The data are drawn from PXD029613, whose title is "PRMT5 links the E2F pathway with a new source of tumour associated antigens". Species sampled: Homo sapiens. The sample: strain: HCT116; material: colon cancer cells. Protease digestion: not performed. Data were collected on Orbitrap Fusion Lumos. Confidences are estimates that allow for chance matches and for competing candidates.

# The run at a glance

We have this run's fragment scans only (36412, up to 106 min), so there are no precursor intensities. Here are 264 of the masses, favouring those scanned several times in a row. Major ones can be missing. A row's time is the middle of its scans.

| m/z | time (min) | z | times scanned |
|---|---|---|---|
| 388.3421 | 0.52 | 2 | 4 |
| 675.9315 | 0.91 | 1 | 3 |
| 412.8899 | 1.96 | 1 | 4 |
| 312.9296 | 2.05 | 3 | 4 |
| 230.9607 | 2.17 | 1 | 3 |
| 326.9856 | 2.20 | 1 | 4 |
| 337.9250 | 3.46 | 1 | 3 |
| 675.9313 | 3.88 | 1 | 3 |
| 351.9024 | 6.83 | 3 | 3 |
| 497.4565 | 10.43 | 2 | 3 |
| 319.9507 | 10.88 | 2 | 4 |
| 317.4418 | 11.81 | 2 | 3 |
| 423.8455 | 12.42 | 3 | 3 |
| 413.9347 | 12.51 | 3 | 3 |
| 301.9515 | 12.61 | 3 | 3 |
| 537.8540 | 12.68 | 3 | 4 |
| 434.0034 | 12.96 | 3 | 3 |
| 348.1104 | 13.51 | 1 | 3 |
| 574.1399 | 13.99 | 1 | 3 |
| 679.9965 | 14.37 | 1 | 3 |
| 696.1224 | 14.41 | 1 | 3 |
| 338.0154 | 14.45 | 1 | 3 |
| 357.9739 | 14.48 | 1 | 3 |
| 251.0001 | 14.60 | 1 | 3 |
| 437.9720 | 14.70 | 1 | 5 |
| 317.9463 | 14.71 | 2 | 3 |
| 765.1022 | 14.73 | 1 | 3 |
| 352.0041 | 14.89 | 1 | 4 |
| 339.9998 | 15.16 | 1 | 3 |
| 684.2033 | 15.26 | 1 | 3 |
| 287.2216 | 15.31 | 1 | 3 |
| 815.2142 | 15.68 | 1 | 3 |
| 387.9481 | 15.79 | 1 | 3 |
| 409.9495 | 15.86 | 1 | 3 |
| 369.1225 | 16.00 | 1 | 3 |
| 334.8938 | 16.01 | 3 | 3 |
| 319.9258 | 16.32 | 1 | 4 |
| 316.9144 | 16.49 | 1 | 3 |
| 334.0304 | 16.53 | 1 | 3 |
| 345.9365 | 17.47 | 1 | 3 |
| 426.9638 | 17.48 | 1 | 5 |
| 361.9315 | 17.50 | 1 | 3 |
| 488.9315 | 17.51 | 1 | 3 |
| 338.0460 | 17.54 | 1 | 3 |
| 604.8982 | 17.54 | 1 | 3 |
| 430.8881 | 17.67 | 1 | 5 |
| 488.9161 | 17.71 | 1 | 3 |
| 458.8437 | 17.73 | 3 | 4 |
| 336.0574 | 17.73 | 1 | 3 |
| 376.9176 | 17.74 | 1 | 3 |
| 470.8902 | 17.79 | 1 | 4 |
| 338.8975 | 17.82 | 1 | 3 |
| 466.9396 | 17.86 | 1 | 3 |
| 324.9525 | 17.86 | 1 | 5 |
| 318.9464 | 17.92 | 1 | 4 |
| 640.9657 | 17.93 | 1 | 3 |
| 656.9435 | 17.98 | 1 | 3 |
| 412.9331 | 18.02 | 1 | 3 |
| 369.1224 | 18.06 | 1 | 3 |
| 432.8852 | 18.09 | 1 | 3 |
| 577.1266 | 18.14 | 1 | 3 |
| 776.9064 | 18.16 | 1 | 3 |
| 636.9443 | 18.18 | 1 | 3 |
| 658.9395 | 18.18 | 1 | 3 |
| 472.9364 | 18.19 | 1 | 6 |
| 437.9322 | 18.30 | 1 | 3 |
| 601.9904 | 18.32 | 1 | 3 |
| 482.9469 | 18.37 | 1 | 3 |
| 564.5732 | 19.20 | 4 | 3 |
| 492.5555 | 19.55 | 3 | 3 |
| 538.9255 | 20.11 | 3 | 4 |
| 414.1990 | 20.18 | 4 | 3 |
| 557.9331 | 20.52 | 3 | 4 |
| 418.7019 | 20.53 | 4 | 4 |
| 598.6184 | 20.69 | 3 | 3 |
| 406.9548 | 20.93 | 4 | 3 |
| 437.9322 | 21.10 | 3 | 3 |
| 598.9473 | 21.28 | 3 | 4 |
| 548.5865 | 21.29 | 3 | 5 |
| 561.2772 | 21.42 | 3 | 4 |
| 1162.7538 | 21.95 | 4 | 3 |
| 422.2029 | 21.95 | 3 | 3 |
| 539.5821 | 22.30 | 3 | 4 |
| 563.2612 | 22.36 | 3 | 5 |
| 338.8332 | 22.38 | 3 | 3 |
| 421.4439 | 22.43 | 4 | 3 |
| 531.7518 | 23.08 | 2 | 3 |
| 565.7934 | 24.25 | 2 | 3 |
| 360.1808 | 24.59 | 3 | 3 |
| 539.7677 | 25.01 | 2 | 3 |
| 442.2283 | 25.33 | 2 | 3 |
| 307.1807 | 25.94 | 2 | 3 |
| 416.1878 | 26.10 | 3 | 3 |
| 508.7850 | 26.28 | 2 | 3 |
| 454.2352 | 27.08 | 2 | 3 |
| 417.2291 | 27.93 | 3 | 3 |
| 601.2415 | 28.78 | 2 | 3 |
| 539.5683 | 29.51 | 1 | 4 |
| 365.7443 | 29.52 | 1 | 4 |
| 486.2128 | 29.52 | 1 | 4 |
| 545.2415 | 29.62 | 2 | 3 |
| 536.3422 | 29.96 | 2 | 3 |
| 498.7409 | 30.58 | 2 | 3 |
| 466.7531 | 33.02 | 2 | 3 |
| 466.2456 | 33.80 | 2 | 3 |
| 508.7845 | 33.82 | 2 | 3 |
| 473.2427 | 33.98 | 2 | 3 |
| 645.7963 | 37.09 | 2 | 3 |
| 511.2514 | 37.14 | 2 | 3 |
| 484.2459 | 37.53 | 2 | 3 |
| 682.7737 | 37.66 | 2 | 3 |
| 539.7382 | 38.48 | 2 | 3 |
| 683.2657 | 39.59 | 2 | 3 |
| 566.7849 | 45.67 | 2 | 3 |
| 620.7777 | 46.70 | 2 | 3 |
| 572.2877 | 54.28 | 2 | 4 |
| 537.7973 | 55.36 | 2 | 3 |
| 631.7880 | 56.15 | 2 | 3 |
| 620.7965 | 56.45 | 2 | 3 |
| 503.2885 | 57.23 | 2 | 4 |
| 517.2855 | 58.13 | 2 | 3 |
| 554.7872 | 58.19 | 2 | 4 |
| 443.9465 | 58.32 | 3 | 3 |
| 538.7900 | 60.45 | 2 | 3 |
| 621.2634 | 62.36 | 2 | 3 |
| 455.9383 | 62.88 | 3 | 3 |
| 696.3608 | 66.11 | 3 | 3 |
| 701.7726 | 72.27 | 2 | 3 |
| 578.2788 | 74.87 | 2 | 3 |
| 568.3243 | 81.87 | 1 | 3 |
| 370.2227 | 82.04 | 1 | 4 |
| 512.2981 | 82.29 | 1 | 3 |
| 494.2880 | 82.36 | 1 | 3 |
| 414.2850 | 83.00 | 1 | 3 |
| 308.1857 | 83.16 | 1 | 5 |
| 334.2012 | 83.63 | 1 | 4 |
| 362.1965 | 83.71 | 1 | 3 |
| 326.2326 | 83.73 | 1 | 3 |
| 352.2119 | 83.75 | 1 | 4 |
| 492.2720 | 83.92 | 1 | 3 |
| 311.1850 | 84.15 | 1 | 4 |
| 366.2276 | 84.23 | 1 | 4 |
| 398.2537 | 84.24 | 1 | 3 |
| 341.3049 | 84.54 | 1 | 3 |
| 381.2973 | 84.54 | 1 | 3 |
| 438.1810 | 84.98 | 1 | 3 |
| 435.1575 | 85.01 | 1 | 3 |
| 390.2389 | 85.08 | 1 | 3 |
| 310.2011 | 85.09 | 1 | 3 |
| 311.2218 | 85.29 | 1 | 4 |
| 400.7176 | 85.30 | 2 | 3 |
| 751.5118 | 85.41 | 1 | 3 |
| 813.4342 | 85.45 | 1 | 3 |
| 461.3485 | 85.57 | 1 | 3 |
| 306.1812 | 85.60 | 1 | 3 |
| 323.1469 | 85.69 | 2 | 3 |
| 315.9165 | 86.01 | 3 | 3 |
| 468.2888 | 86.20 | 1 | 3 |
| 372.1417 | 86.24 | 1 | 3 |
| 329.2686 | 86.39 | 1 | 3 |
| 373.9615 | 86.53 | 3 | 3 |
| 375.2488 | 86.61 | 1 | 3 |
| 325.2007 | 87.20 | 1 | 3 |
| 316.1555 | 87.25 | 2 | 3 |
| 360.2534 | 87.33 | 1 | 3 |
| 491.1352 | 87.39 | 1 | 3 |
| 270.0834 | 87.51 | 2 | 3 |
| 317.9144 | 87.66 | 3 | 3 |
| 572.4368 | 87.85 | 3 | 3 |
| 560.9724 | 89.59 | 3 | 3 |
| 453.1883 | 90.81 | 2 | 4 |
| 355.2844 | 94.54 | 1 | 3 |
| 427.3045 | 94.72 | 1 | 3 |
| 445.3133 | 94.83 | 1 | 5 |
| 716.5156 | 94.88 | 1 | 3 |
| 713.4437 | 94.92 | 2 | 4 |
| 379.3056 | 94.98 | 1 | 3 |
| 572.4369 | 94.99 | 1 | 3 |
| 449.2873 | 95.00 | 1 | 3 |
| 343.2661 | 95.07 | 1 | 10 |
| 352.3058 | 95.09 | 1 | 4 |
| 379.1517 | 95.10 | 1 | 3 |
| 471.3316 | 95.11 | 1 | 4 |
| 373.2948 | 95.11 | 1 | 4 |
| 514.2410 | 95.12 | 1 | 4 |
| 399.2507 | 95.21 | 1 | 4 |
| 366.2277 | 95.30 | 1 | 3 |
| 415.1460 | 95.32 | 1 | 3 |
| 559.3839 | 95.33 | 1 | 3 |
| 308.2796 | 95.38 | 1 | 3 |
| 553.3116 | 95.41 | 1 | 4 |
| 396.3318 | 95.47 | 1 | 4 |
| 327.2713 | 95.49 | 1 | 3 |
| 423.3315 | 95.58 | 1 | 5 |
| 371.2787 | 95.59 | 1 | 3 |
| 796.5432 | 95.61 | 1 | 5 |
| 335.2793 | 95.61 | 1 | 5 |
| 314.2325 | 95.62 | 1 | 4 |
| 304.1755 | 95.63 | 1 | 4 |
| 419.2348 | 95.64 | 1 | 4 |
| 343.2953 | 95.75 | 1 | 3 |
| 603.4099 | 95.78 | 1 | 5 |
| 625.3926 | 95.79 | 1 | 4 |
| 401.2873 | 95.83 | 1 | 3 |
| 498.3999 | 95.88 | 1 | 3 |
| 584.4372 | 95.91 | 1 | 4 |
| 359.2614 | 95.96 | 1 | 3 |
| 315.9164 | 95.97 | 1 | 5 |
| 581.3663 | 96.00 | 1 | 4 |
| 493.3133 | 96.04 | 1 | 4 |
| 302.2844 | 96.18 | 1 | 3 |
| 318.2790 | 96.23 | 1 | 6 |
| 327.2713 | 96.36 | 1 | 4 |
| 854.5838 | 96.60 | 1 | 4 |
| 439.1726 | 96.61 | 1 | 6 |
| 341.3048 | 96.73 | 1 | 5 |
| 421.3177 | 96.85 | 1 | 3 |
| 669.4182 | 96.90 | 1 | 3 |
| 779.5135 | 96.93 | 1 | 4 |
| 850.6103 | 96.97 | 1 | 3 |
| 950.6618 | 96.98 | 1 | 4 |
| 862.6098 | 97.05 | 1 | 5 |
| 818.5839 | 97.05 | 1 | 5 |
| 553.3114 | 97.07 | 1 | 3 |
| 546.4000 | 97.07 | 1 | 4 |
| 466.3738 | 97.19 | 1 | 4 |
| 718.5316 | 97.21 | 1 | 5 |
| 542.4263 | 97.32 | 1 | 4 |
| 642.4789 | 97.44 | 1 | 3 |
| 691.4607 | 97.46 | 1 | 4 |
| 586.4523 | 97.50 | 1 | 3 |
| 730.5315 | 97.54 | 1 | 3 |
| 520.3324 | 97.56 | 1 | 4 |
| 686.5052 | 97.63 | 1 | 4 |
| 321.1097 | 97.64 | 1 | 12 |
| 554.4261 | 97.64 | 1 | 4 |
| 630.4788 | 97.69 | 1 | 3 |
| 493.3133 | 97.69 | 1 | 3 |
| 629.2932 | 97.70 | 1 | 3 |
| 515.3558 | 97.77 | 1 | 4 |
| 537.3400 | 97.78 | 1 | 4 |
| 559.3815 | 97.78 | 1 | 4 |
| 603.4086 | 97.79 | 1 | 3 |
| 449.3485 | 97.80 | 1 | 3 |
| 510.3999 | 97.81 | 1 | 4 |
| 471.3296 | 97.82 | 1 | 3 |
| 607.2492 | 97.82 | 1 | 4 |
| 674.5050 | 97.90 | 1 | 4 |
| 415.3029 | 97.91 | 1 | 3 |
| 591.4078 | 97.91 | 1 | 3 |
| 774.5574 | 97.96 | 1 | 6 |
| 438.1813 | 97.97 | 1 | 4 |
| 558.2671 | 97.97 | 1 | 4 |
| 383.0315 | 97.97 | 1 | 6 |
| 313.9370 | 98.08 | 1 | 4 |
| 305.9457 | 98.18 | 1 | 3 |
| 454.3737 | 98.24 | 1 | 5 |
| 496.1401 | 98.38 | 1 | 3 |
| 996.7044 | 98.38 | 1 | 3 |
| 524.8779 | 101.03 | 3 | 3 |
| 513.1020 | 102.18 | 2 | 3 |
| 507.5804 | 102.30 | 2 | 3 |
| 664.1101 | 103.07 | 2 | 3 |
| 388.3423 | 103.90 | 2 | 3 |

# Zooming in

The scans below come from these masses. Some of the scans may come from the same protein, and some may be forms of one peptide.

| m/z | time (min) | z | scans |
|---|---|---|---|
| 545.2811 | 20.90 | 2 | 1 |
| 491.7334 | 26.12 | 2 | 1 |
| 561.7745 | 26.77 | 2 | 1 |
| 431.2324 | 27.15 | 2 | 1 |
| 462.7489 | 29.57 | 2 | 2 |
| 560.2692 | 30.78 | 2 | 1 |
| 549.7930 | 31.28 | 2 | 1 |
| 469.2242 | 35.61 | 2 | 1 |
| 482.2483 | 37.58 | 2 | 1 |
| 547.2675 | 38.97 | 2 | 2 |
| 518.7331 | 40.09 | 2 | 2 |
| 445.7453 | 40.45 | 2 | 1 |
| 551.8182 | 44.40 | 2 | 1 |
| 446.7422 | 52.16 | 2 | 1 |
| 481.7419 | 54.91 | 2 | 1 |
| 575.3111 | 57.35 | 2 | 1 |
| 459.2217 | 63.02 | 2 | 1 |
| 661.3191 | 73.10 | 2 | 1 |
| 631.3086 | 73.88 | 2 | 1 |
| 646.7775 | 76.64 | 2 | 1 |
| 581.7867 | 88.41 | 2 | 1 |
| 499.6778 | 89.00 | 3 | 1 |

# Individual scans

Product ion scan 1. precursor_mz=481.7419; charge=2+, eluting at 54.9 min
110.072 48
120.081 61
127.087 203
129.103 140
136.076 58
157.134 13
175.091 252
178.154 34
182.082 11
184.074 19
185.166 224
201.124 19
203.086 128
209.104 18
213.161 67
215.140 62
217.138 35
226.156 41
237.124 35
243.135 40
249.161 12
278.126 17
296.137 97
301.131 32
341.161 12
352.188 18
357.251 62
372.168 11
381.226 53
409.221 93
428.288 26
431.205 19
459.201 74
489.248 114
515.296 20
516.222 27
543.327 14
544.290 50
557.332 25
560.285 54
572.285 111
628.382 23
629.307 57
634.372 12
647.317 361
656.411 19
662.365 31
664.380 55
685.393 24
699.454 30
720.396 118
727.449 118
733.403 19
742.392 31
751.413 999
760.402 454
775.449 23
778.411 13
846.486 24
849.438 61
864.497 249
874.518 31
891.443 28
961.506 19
Sequences that fit:
- AMISAHYGL 99%
Protein: Golgi-specific brefeldin A-resistance guanine nucleotide exchange factor 1 (GBF1, Q92538)
Fragment matches: 352.188 (y3), 489.248 (y4), 560.285 (y5), 647.317 (y6), 760.402 (y7), 891.443 (y8), 203.086 (b2), 629.307 (y6-H2O), 742.392 (y7-H2O), 175.091 (a2), 278.126 (int SAH-H2O), 296.137 (int SAH), 372.168 (int AHY), 409.221 (int ISAH), 459.201 (int SAHY), 110.072 (H immonium), 136.076 (Y immonium)
Likely co-fragmented peptide: VLSSRLAFA (2+, m/z 482.28): 213.161 (b2), 237.124 (y2), 543.327 (b5), 656.411 (b6), 664.380 (y6), 727.449 (b7), 751.413 (y7), 864.497 (y8), 874.518 (b8)

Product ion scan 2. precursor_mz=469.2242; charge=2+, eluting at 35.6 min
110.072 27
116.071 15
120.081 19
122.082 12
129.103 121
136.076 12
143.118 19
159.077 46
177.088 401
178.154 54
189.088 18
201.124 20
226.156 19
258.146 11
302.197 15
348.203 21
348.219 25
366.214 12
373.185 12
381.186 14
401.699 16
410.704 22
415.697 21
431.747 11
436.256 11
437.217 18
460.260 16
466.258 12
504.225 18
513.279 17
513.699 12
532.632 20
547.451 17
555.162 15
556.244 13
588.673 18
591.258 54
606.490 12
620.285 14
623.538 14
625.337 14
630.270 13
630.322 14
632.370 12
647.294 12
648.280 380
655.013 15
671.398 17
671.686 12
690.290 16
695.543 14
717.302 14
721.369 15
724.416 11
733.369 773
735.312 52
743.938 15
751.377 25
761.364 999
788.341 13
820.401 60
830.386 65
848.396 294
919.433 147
Sequences that fit:
- SERMSGLSA 99%
Protein: Genetic suppressor element 1 (GSE1, Q14687)
Fragment matches: 177.088 (y2), 721.369 (y7), 373.185 (b3), 504.225 (b4), 591.258 (b5), 648.280 (b6), 761.364 (b7), 381.186 (b7^2+), 848.396 (b8), 159.077 (y2-H2O), 630.270 (b6-H2O), 830.386 (b8-H2O), 415.697 (b8-H2O^2+), 189.088 (a2), 620.285 (a6), 733.369 (a7), 820.401 (a8), 201.124 (int LS), 258.146 (int SGL)

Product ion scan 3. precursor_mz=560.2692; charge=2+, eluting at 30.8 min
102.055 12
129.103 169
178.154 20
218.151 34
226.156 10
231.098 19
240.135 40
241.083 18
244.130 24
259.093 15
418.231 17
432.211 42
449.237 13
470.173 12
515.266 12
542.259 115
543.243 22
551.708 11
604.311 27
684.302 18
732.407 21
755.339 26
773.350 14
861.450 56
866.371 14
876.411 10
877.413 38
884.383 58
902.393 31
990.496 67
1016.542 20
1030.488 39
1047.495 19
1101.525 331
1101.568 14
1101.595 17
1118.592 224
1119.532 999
Sequences that fit:
- EEEKWAEKA 99%
Protein: Mothers against decapentaplegic homolog 5 (SMAD5, Q99717) (or a close relative)
Fragment matches: 218.151 (y2), 418.231 (y4), 604.311 (y5), 732.407 (y6), 861.450 (y7), 990.496 (y8), 259.093 (b2), 773.350 (b6), 902.393 (b7), 1030.488 (b8), 241.083 (b2-H2O), 684.302 (b5-H2O), 755.339 (b6-H2O), 884.383 (b7-H2O), 102.055 (a1), 231.098 (a2), 1119.532 (precursor)

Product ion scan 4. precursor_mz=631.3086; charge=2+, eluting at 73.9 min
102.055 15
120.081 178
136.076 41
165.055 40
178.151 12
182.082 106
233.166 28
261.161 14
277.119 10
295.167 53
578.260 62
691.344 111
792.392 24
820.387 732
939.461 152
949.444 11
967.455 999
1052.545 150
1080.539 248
Sequences that fit:
- REYEIEFIY 99%
Protein: Protein O-GlcNAcase (OGA, O60502)
Fragment matches: 182.082 (y1), 295.167 (y2), 578.260 (b4), 691.344 (b5), 820.387 (b6), 967.455 (b7), 1080.539 (b8), 949.444 (b7-H2O), 792.392 (a6), 939.461 (a7), 1052.545 (a8), 233.166 (int FI-CO), 261.161 (int FI), 277.119 (int EF), 102.055 (E immonium), 120.081 (F immonium), 136.076 (Y immonium)

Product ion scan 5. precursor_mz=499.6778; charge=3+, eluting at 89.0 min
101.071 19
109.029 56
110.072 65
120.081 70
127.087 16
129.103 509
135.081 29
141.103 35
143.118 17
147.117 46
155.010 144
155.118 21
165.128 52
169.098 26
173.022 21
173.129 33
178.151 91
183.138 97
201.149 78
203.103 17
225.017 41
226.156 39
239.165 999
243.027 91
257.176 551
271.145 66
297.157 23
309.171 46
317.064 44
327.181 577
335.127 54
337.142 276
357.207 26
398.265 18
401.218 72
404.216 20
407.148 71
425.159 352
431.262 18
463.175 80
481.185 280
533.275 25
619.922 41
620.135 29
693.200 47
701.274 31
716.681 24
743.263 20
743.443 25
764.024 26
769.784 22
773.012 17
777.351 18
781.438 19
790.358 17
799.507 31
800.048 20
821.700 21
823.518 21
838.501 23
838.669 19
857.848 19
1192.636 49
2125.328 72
Sequences that fit: not identified

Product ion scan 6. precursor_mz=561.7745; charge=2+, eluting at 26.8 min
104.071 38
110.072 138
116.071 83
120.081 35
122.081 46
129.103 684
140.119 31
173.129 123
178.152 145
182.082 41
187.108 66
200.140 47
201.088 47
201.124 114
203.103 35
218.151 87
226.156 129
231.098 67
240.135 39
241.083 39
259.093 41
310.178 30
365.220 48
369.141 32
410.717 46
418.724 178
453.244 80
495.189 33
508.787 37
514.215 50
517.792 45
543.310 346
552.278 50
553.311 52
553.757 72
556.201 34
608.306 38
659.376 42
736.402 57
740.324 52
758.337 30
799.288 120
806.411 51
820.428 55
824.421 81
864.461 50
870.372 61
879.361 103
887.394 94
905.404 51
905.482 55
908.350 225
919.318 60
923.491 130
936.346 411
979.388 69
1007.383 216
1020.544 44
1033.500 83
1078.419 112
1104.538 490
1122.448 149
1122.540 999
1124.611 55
Sequences that fit:
- EEQKNEFKA 90%
Protein: Troponin C, slow skeletal and cardiac muscles (TNNC1, P63316)
Fragment matches: 218.151 (y2), 365.220 (y3), 608.306 (y5), 736.402 (y6), 864.461 (y7), 259.093 (b2), 758.337 (b6), 905.404 (b7), 1033.500 (b8), 200.140 (y2-H2O), 201.124 (y2-NH3), 241.083 (b2-H2O), 369.141 (b3-H2O), 740.324 (b6-H2O), 887.394 (b7-H2O), 231.098 (a2), 1122.540 (precursor), 120.081 (F immonium)

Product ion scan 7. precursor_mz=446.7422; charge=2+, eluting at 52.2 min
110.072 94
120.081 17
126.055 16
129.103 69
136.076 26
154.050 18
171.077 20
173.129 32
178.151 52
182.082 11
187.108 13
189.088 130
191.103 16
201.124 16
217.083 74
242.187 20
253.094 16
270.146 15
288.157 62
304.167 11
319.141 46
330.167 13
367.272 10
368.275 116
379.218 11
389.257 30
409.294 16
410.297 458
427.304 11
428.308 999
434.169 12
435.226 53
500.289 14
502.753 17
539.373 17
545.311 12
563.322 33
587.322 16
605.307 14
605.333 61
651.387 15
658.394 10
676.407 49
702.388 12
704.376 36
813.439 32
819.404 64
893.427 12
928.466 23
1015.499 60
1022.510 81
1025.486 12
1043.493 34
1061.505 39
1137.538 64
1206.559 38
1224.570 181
Sequences that fit:
- SEIKFPTA 99%
Protein: Ligand-dependent nuclear receptor corepressor-like protein (LCORL, Q8N3X6)
Fragment matches: 191.103 (y2), 288.157 (y3), 435.226 (y4), 563.322 (y5), 676.407 (y6), 217.083 (b2), 330.167 (b3), 605.333 (b5), 702.388 (b6), 270.146 (y3-H2O), 545.311 (y5-H2O), 658.394 (y6-H2O), 587.322 (b5-H2O), 189.088 (a2), 120.081 (F immonium)

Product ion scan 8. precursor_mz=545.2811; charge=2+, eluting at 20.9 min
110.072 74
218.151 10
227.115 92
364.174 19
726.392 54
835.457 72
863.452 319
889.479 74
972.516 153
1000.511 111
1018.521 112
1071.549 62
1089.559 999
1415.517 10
Sequences that fit:
- AEQRLQHHA 99%
Protein: Triple functional domain protein (TRIO, O75962)
Fragment matches: 227.115 (y2), 364.174 (y3), 889.479 (y7), 1018.521 (y8), 726.392 (b6), 863.452 (b7), 1000.511 (b8), 835.457 (a7), 972.516 (a8), 1089.559 (precursor), 110.072 (H immonium)

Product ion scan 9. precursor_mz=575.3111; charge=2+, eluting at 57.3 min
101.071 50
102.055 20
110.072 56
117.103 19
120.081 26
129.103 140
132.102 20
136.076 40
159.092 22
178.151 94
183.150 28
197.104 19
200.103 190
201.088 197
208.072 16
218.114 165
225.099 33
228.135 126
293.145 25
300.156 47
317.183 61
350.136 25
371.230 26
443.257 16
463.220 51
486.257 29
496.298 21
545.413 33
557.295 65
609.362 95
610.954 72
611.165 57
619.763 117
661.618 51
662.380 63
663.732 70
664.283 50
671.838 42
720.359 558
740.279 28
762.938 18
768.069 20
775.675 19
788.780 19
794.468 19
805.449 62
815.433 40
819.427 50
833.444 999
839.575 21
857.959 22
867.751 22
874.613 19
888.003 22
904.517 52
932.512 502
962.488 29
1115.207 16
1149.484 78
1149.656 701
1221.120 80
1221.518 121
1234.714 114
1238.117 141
Sequences that fit:
- KEIDAYIVQA 99%
Protein: Receptor expression-enhancing protein 4 (REEP4, Q9H6H4)
Fragment matches: 218.114 (y2), 317.183 (y3), 371.230 (b3), 486.257 (b4), 557.295 (b5), 720.359 (b6), 833.444 (b7), 932.512 (b8), 200.103 (y2-H2O), 201.088 (y2-NH3), 300.156 (y3-NH3), 815.433 (b7-H2O), 805.449 (a7), 904.517 (a8), 228.135 (int VQ), 350.136 (int DAY), 463.220 (int IDAY), 101.071 (Q immonium), 102.055 (E immonium), 136.076 (Y immonium)

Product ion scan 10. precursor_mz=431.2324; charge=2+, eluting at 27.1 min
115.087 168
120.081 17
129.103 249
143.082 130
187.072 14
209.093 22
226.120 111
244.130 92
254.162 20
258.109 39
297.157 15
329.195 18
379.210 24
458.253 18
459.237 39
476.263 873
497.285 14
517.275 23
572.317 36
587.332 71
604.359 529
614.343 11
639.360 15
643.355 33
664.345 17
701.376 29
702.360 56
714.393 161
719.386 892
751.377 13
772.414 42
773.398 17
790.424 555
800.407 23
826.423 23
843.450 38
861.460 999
Sequences that fit:
- AADKPRGF 99%
Protein: Chromobox protein homolog 3 (CBX3, Q13185)
Fragment matches: 379.210 (y3), 476.263 (y4), 604.359 (y5), 719.386 (y6), 790.424 (y7), 143.082 (b2), 258.109 (b3), 639.360 (b6), 458.253 (y4-H2O), 459.237 (y4-NH3), 587.332 (y5-NH3), 701.376 (y6-H2O), 702.360 (y6-NH3), 772.414 (y7-H2O), 773.398 (y7-NH3), 115.087 (a2), 861.460 (precursor), 187.072 (int AD), 244.130 (int DK), 254.162 (int PR), 497.285 (int DKPR), 120.081 (F immonium)

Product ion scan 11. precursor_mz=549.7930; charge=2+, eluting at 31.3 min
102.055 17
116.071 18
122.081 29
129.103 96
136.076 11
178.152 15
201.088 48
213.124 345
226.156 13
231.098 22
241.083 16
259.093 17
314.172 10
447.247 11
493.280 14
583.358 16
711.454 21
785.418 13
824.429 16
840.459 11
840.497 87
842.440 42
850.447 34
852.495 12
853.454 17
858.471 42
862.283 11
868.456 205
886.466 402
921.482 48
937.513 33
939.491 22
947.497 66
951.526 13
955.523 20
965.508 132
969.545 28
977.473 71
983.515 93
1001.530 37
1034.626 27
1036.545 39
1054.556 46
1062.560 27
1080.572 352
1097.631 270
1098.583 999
Sequences that fit:
- EEEKRLTPP 99%
Protein: Sulfhydryl oxidase 2 (QSOX2, Q6ZRP7)
Fragment matches: 116.071 (y1), 213.124 (y2), 314.172 (y3), 583.358 (y5), 711.454 (y6), 840.497 (y7), 969.545 (y8), 259.093 (b2), 785.418 (b6), 886.466 (b7), 983.515 (b8), 951.526 (y8-H2O), 241.083 (b2-H2O), 868.456 (b7-H2O), 965.508 (b8-H2O), 102.055 (a1), 231.098 (a2), 858.471 (a7), 955.523 (a8), 1098.583 (precursor)

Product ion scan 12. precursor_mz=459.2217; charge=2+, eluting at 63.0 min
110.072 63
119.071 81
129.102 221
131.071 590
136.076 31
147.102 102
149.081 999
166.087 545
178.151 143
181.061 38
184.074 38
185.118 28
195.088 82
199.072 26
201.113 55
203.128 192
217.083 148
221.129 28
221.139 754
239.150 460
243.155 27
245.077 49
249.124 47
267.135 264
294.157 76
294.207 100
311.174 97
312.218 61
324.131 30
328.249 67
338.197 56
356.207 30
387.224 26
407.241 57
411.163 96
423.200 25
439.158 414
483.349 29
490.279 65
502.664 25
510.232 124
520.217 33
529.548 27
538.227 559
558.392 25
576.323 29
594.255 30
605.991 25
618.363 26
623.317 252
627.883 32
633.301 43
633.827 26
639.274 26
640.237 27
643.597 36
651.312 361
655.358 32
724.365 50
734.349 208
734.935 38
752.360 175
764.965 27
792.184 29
Sequences that fit:
- DEGHVLTF 98%
Protein: Sulfhydryl oxidase 2 (QSOX2, Q6ZRP7)
Fragment matches: 166.087 (y1), 267.135 (y2), 245.077 (b2), 439.158 (b4), 538.227 (b5), 651.312 (b6), 752.360 (b7), 249.124 (y2-H2O), 655.358 (y6-H2O), 520.217 (b5-H2O), 633.301 (b6-H2O), 734.349 (b7-H2O), 217.083 (a2), 411.163 (a4), 510.232 (a5), 623.317 (a6), 724.365 (a7), 294.157 (int GHV), 324.131 (int EGH), 407.241 (int GHVL), 423.200 (int EGHV), 110.072 (H immonium)

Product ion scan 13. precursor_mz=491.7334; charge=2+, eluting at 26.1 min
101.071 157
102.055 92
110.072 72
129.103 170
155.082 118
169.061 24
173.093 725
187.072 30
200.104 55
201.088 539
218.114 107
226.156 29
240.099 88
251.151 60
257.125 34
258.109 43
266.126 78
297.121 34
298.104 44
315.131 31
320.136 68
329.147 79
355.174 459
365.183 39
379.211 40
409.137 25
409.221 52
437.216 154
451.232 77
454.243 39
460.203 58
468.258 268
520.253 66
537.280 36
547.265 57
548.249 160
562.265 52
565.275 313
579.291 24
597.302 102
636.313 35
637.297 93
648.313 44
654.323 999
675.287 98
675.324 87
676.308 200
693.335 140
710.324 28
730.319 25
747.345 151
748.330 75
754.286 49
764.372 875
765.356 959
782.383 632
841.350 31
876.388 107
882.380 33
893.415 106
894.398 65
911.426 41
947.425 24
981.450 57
Sequences that fit:
- EAQGELHQA 35%
- EAQGELQHA 30%
- something else 35%
The order of two neighbouring residues is in doubt.
Fragment matches (top candidate): 218.114 (y2), 355.174 (y3), 468.258 (y4), 597.302 (y5), 654.323 (y6), 782.383 (y7), 201.088 (b2), 329.147 (b3), 765.356 (b7), 893.415 (b8), 200.104 (y2-H2O), 451.232 (y4-NH3), 579.291 (y5-H2O), 636.313 (y6-H2O), 637.297 (y6-NH3), 764.372 (y7-H2O), 747.345 (b7-H2O), 748.330 (b7-NH3), 876.388 (b8-NH3), 102.055 (a1), 173.093 (a2), 169.061 (int GE-H2O), 187.072 (int GE), 251.151 (int LH), 257.125 (int AQG), 266.126 (int HQ), 297.121 (int QGE-H2O), 315.131 (int QGE), 379.211 (int LHQ), 437.216 (int GELH), 101.071 (Q immonium), 110.072 (H immonium)

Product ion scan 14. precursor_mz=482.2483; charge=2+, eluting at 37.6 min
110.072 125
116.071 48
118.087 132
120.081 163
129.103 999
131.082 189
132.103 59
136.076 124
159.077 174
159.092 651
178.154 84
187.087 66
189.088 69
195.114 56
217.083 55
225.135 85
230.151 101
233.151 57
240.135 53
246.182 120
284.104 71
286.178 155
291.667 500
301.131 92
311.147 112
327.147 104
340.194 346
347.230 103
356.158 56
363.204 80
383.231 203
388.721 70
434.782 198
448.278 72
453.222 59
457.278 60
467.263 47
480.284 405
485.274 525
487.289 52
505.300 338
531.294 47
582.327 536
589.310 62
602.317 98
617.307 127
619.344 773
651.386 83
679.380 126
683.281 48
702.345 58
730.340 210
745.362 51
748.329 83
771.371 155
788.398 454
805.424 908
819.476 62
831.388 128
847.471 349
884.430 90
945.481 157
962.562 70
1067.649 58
Sequences that fit:
- GTWNGTTKV 99%
Protein: Tyrosine-protein kinase Yes (YES1, P07947)
Fragment matches: 118.087 (y1), 246.182 (y2), 347.230 (y3), 448.278 (y4), 505.300 (y5), 619.344 (y6), 805.424 (y7), 159.077 (b2), 487.289 (y5-H2O), 602.317 (y6-NH3), 788.398 (y7-NH3), 327.147 (b3-H2O), 131.082 (a2), 159.092 (W immonium)

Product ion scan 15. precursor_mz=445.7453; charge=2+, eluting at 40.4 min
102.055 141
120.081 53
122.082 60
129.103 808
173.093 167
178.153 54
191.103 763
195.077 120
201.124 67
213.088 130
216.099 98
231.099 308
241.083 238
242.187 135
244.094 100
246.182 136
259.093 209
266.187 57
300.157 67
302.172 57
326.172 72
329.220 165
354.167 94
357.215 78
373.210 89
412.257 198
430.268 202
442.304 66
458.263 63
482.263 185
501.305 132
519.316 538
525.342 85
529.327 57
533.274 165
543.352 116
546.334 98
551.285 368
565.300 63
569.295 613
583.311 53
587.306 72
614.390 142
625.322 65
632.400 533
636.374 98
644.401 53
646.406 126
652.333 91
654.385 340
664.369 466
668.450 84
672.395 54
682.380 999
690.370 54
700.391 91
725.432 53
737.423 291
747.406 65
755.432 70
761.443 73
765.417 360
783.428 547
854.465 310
Sequences that fit:
- EEIKSLTA 99%
Protein: Arginine--tRNA ligase, cytoplasmic (RARS1, P54136)
Fragment matches: 191.103 (y2), 519.316 (y5), 632.400 (y6), 761.443 (y7), 259.093 (b2), 587.306 (b5), 700.391 (b6), 173.093 (y2-H2O), 373.210 (y4-H2O), 501.305 (y5-H2O), 614.390 (y6-H2O), 241.083 (b2-H2O), 354.167 (b3-H2O), 482.263 (b4-H2O), 569.295 (b5-H2O), 682.380 (b6-H2O), 783.428 (b7-H2O), 102.055 (a1), 231.099 (a2), 672.395 (a6), 201.124 (int SL), 242.187 (int IK), 302.172 (int SLT), 329.220 (int IKS), 430.268 (int KSLT), 442.304 (int IKSL), 458.263 (int EIKS)

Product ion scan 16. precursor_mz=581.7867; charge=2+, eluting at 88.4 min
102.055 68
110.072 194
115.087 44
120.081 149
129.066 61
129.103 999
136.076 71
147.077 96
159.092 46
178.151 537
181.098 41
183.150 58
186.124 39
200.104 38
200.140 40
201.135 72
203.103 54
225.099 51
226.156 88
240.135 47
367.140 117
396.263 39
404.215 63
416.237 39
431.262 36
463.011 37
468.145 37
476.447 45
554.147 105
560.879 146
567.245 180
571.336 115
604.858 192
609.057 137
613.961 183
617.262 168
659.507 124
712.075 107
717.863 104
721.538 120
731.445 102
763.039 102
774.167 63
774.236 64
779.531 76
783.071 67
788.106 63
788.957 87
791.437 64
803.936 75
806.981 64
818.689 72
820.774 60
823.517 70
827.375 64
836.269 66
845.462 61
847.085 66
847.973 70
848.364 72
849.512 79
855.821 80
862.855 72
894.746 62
Sequences that fit: no confident match

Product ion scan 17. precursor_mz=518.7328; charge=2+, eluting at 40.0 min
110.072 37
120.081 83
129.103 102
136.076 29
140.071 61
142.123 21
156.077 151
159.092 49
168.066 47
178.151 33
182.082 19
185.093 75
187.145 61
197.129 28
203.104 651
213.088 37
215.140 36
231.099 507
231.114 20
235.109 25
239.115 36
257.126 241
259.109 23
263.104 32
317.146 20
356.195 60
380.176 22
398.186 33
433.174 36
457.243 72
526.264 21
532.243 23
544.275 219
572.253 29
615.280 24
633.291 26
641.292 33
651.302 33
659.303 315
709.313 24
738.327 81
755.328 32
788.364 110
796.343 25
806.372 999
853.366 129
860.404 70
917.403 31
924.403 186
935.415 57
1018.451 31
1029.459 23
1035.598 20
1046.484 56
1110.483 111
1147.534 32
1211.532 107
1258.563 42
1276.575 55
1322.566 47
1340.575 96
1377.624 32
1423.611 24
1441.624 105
Sequences that fit:
- TEFDSTVTH 99%
Protein: BRCA1-associated RING domain protein 1 (BARD1, Q99728)
Fragment matches: 156.077 (y1), 257.126 (y2), 356.195 (y3), 457.243 (y4), 544.275 (y5), 659.303 (y6), 806.372 (y7), 935.415 (y8), 231.099 (b2), 239.115 (y2-H2O), 526.264 (y5-H2O), 641.292 (y6-H2O), 788.364 (y7-H2O), 917.403 (y8-H2O), 213.088 (b2-H2O), 203.104 (a2), 235.109 (int FD-CO), 263.104 (int FD), 110.072 (H immonium), 120.081 (F immonium)

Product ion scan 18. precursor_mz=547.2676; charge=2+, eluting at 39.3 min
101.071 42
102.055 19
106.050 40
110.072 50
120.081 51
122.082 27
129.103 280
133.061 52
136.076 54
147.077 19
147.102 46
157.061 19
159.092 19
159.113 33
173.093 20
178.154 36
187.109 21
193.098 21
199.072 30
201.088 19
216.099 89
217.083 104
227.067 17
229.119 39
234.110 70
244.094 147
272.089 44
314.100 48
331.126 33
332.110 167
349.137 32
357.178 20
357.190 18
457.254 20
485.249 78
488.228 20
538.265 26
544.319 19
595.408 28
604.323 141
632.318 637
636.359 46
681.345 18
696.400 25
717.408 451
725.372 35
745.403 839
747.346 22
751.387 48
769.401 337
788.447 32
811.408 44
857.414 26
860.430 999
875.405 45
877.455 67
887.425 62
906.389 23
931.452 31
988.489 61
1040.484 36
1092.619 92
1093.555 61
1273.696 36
Sequences that fit:
- AERGAFIDQS 99%
Protein: Ribonucleoside-diphosphate reductase large subunit (RRM1, P23921)
Fragment matches: 106.050 (y1), 234.110 (y2), 349.137 (y3), 201.088 (b2), 357.190 (b3), 485.249 (b5), 632.318 (b6), 745.403 (b7), 860.430 (b8), 988.489 (b9), 216.099 (y2-H2O), 217.083 (y2-NH3), 331.126 (y3-H2O), 332.110 (y3-NH3), 173.093 (a2), 457.254 (a5), 604.323 (a6), 717.408 (a7), 538.265 (precursor-H2O^2+), 229.119 (int ID), 244.094 (int DQ), 357.178 (int IDQ), 101.071 (Q immonium), 102.055 (E immonium), 120.081 (F immonium)

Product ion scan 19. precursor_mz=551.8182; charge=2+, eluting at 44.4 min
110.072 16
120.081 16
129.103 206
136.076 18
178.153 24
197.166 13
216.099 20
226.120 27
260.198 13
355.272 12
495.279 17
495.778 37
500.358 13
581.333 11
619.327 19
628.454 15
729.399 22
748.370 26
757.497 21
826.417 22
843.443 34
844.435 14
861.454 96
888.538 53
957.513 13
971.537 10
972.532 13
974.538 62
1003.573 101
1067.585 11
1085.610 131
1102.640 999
Sequences that fit:
- KLLENMNKL 99%
Protein: Biogenesis of lysosome-related organelles complex 1 subunit 2 (BLOC1S2, Q6QNY1)
Fragment matches: 260.198 (y2), 619.327 (y5), 748.370 (y6), 861.454 (y7), 974.538 (y8), 355.272 (b3), 729.399 (b6), 843.443 (b7), 971.537 (b8), 844.435 (y7-NH3), 957.513 (y8-NH3), 581.333 (b5-NH3), 826.417 (b7-NH3), 1102.640 (precursor)

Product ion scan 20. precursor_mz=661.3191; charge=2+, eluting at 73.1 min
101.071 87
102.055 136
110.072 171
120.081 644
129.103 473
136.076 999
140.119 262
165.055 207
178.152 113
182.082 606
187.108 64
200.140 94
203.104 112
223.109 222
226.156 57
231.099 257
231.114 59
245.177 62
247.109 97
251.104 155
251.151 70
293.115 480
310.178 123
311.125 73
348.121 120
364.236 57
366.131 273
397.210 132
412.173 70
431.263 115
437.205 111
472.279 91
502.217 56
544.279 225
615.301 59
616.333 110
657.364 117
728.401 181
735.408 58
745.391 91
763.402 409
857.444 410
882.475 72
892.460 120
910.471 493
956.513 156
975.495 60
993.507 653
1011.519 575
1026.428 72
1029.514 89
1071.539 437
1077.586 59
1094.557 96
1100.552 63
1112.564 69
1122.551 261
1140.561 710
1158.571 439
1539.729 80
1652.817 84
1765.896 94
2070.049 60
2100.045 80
Sequences that fit:
- KTELGSFFTEY 99%
Protein: Proline-rich protein 5 (PRR5, P85299)
Fragment matches: 182.082 (y1), 311.125 (y2), 412.173 (y3), 472.279 (b4), 616.333 (b6), 763.402 (b7), 910.471 (b8), 1011.519 (b9), 1140.561 (b10), 293.115 (y2-H2O), 745.391 (b7-H2O), 892.460 (b8-H2O), 993.507 (b9-H2O), 1122.551 (b10-H2O), 735.408 (a7), 882.475 (a8), 1112.564 (a10), 203.104 (int TE-CO), 231.099 (int TE), 102.055 (E immonium), 120.081 (F immonium), 136.076 (Y immonium)

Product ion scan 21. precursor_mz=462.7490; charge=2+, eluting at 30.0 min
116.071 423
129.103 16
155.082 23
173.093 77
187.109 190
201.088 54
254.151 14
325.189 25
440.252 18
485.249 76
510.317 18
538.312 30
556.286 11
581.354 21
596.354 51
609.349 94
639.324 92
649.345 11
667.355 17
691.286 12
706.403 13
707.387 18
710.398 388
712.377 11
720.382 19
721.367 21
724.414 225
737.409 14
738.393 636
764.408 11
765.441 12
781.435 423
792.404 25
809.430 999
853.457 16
Sequences that fit:
- AEQRPGVAP 99%
Protein: Zinc finger protein 784 (ZNF784, Q8NCA9)
Fragment matches: 116.071 (y1), 187.109 (y2), 440.252 (y5), 596.354 (y6), 724.414 (y7), 853.457 (y8), 201.088 (b2), 485.249 (b4), 639.324 (b6), 738.393 (b7), 809.430 (b8), 325.189 (y4-H2O), 707.387 (y7-NH3), 720.382 (b7-H2O), 721.367 (b7-NH3), 792.404 (b8-NH3), 173.093 (a2), 710.398 (a7), 781.435 (a8), 155.082 (int PG), 254.151 (int PGV)

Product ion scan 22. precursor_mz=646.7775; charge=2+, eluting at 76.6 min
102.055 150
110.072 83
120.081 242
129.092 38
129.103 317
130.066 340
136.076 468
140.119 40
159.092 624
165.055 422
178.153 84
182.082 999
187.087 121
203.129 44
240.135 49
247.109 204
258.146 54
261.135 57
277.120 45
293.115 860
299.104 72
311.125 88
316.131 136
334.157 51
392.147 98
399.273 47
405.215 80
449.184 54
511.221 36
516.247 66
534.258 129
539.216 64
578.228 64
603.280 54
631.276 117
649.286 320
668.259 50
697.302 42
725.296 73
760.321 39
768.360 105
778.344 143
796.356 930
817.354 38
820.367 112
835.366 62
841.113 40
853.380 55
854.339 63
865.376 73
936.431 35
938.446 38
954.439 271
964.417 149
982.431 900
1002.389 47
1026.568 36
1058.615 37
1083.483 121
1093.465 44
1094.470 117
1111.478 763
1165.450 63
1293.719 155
Sequences that fit:
- KEFEDFWEY 99%
Protein: DNA helicase MCM9 (MCM9, Q9NXL9)
Fragment matches: 182.082 (y1), 311.125 (y2), 258.146 (b2), 405.215 (b3), 534.258 (b4), 649.286 (b5), 796.356 (b6), 982.431 (b7), 1111.478 (b8), 293.115 (y2-H2O), 240.135 (b2-H2O), 516.247 (b4-H2O), 631.276 (b5-H2O), 778.344 (b6-H2O), 964.417 (b7-H2O), 1093.465 (b8-H2O), 768.360 (a6), 954.439 (a7), 1083.483 (a8), 277.120 (int EF), 316.131 (int WE), 334.157 (int FW), 392.147 (int FED), 449.184 (int DFW), 539.216 (int FEDF), 578.228 (int EDFW), 102.055 (E immonium), 120.081 (F immonium), 136.076 (Y immonium), 159.092 (W immonium)

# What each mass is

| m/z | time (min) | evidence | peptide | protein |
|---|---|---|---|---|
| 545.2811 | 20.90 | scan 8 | AEQRLQHHA | TRIO |
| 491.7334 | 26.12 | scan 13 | EAQGELHQA (only a guess) | - |
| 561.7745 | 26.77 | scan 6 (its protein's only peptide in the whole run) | EEQKNEFKA | TNNC1 (rests on one peptide) |
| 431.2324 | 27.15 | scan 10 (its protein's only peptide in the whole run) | AADKPRGF | CBX3 (rests on one peptide) |
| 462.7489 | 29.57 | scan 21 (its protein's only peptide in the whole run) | AEQRPGVAP | ZNF784 (rests on one peptide) |
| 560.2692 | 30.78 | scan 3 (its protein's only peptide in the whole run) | EEEKWAEKA | SMAD5 (or a close relative) (rests on one peptide) |
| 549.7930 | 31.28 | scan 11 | EEEKRLTPP | QSOX2 |
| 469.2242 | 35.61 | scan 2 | SERMSGLSA | GSE1 |
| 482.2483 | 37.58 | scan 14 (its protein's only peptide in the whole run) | GTWNGTTKV | YES1 (rests on one peptide) |
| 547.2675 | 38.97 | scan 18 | AERGAFIDQS | RRM1 |
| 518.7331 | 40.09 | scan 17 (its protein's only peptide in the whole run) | TEFDSTVTH | BARD1 (rests on one peptide) |
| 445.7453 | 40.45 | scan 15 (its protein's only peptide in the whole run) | EEIKSLTA | RARS1 (rests on one peptide) |
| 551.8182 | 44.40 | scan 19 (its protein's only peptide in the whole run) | KLLENMNKL | BLOC1S2 (rests on one peptide) |
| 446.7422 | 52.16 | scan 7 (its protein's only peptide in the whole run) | SEIKFPTA | LCORL (rests on one peptide) |
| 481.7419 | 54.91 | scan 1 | AMISAHYGL | GBF1 |
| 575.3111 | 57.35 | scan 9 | KEIDAYIVQA | REEP4 |
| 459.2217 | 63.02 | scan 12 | DEGHVLTF | QSOX2 |
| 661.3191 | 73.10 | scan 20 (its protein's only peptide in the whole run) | KTELGSFFTEY | PRR5 (rests on one peptide) |
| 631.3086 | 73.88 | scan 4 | REYEIEFIY | OGA |
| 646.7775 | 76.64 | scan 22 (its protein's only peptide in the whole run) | KEFEDFWEY | MCM9 (rests on one peptide) |
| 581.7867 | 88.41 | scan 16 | unassigned | - |
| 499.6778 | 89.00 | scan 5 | unassigned | - |

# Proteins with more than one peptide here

- Scans 11 and 12: 2 peptides of Sulfhydryl oxidase 2 (QSOX2, Q6ZRP7). These scans cover residues 550-557 and 589-597 of its 698 residues.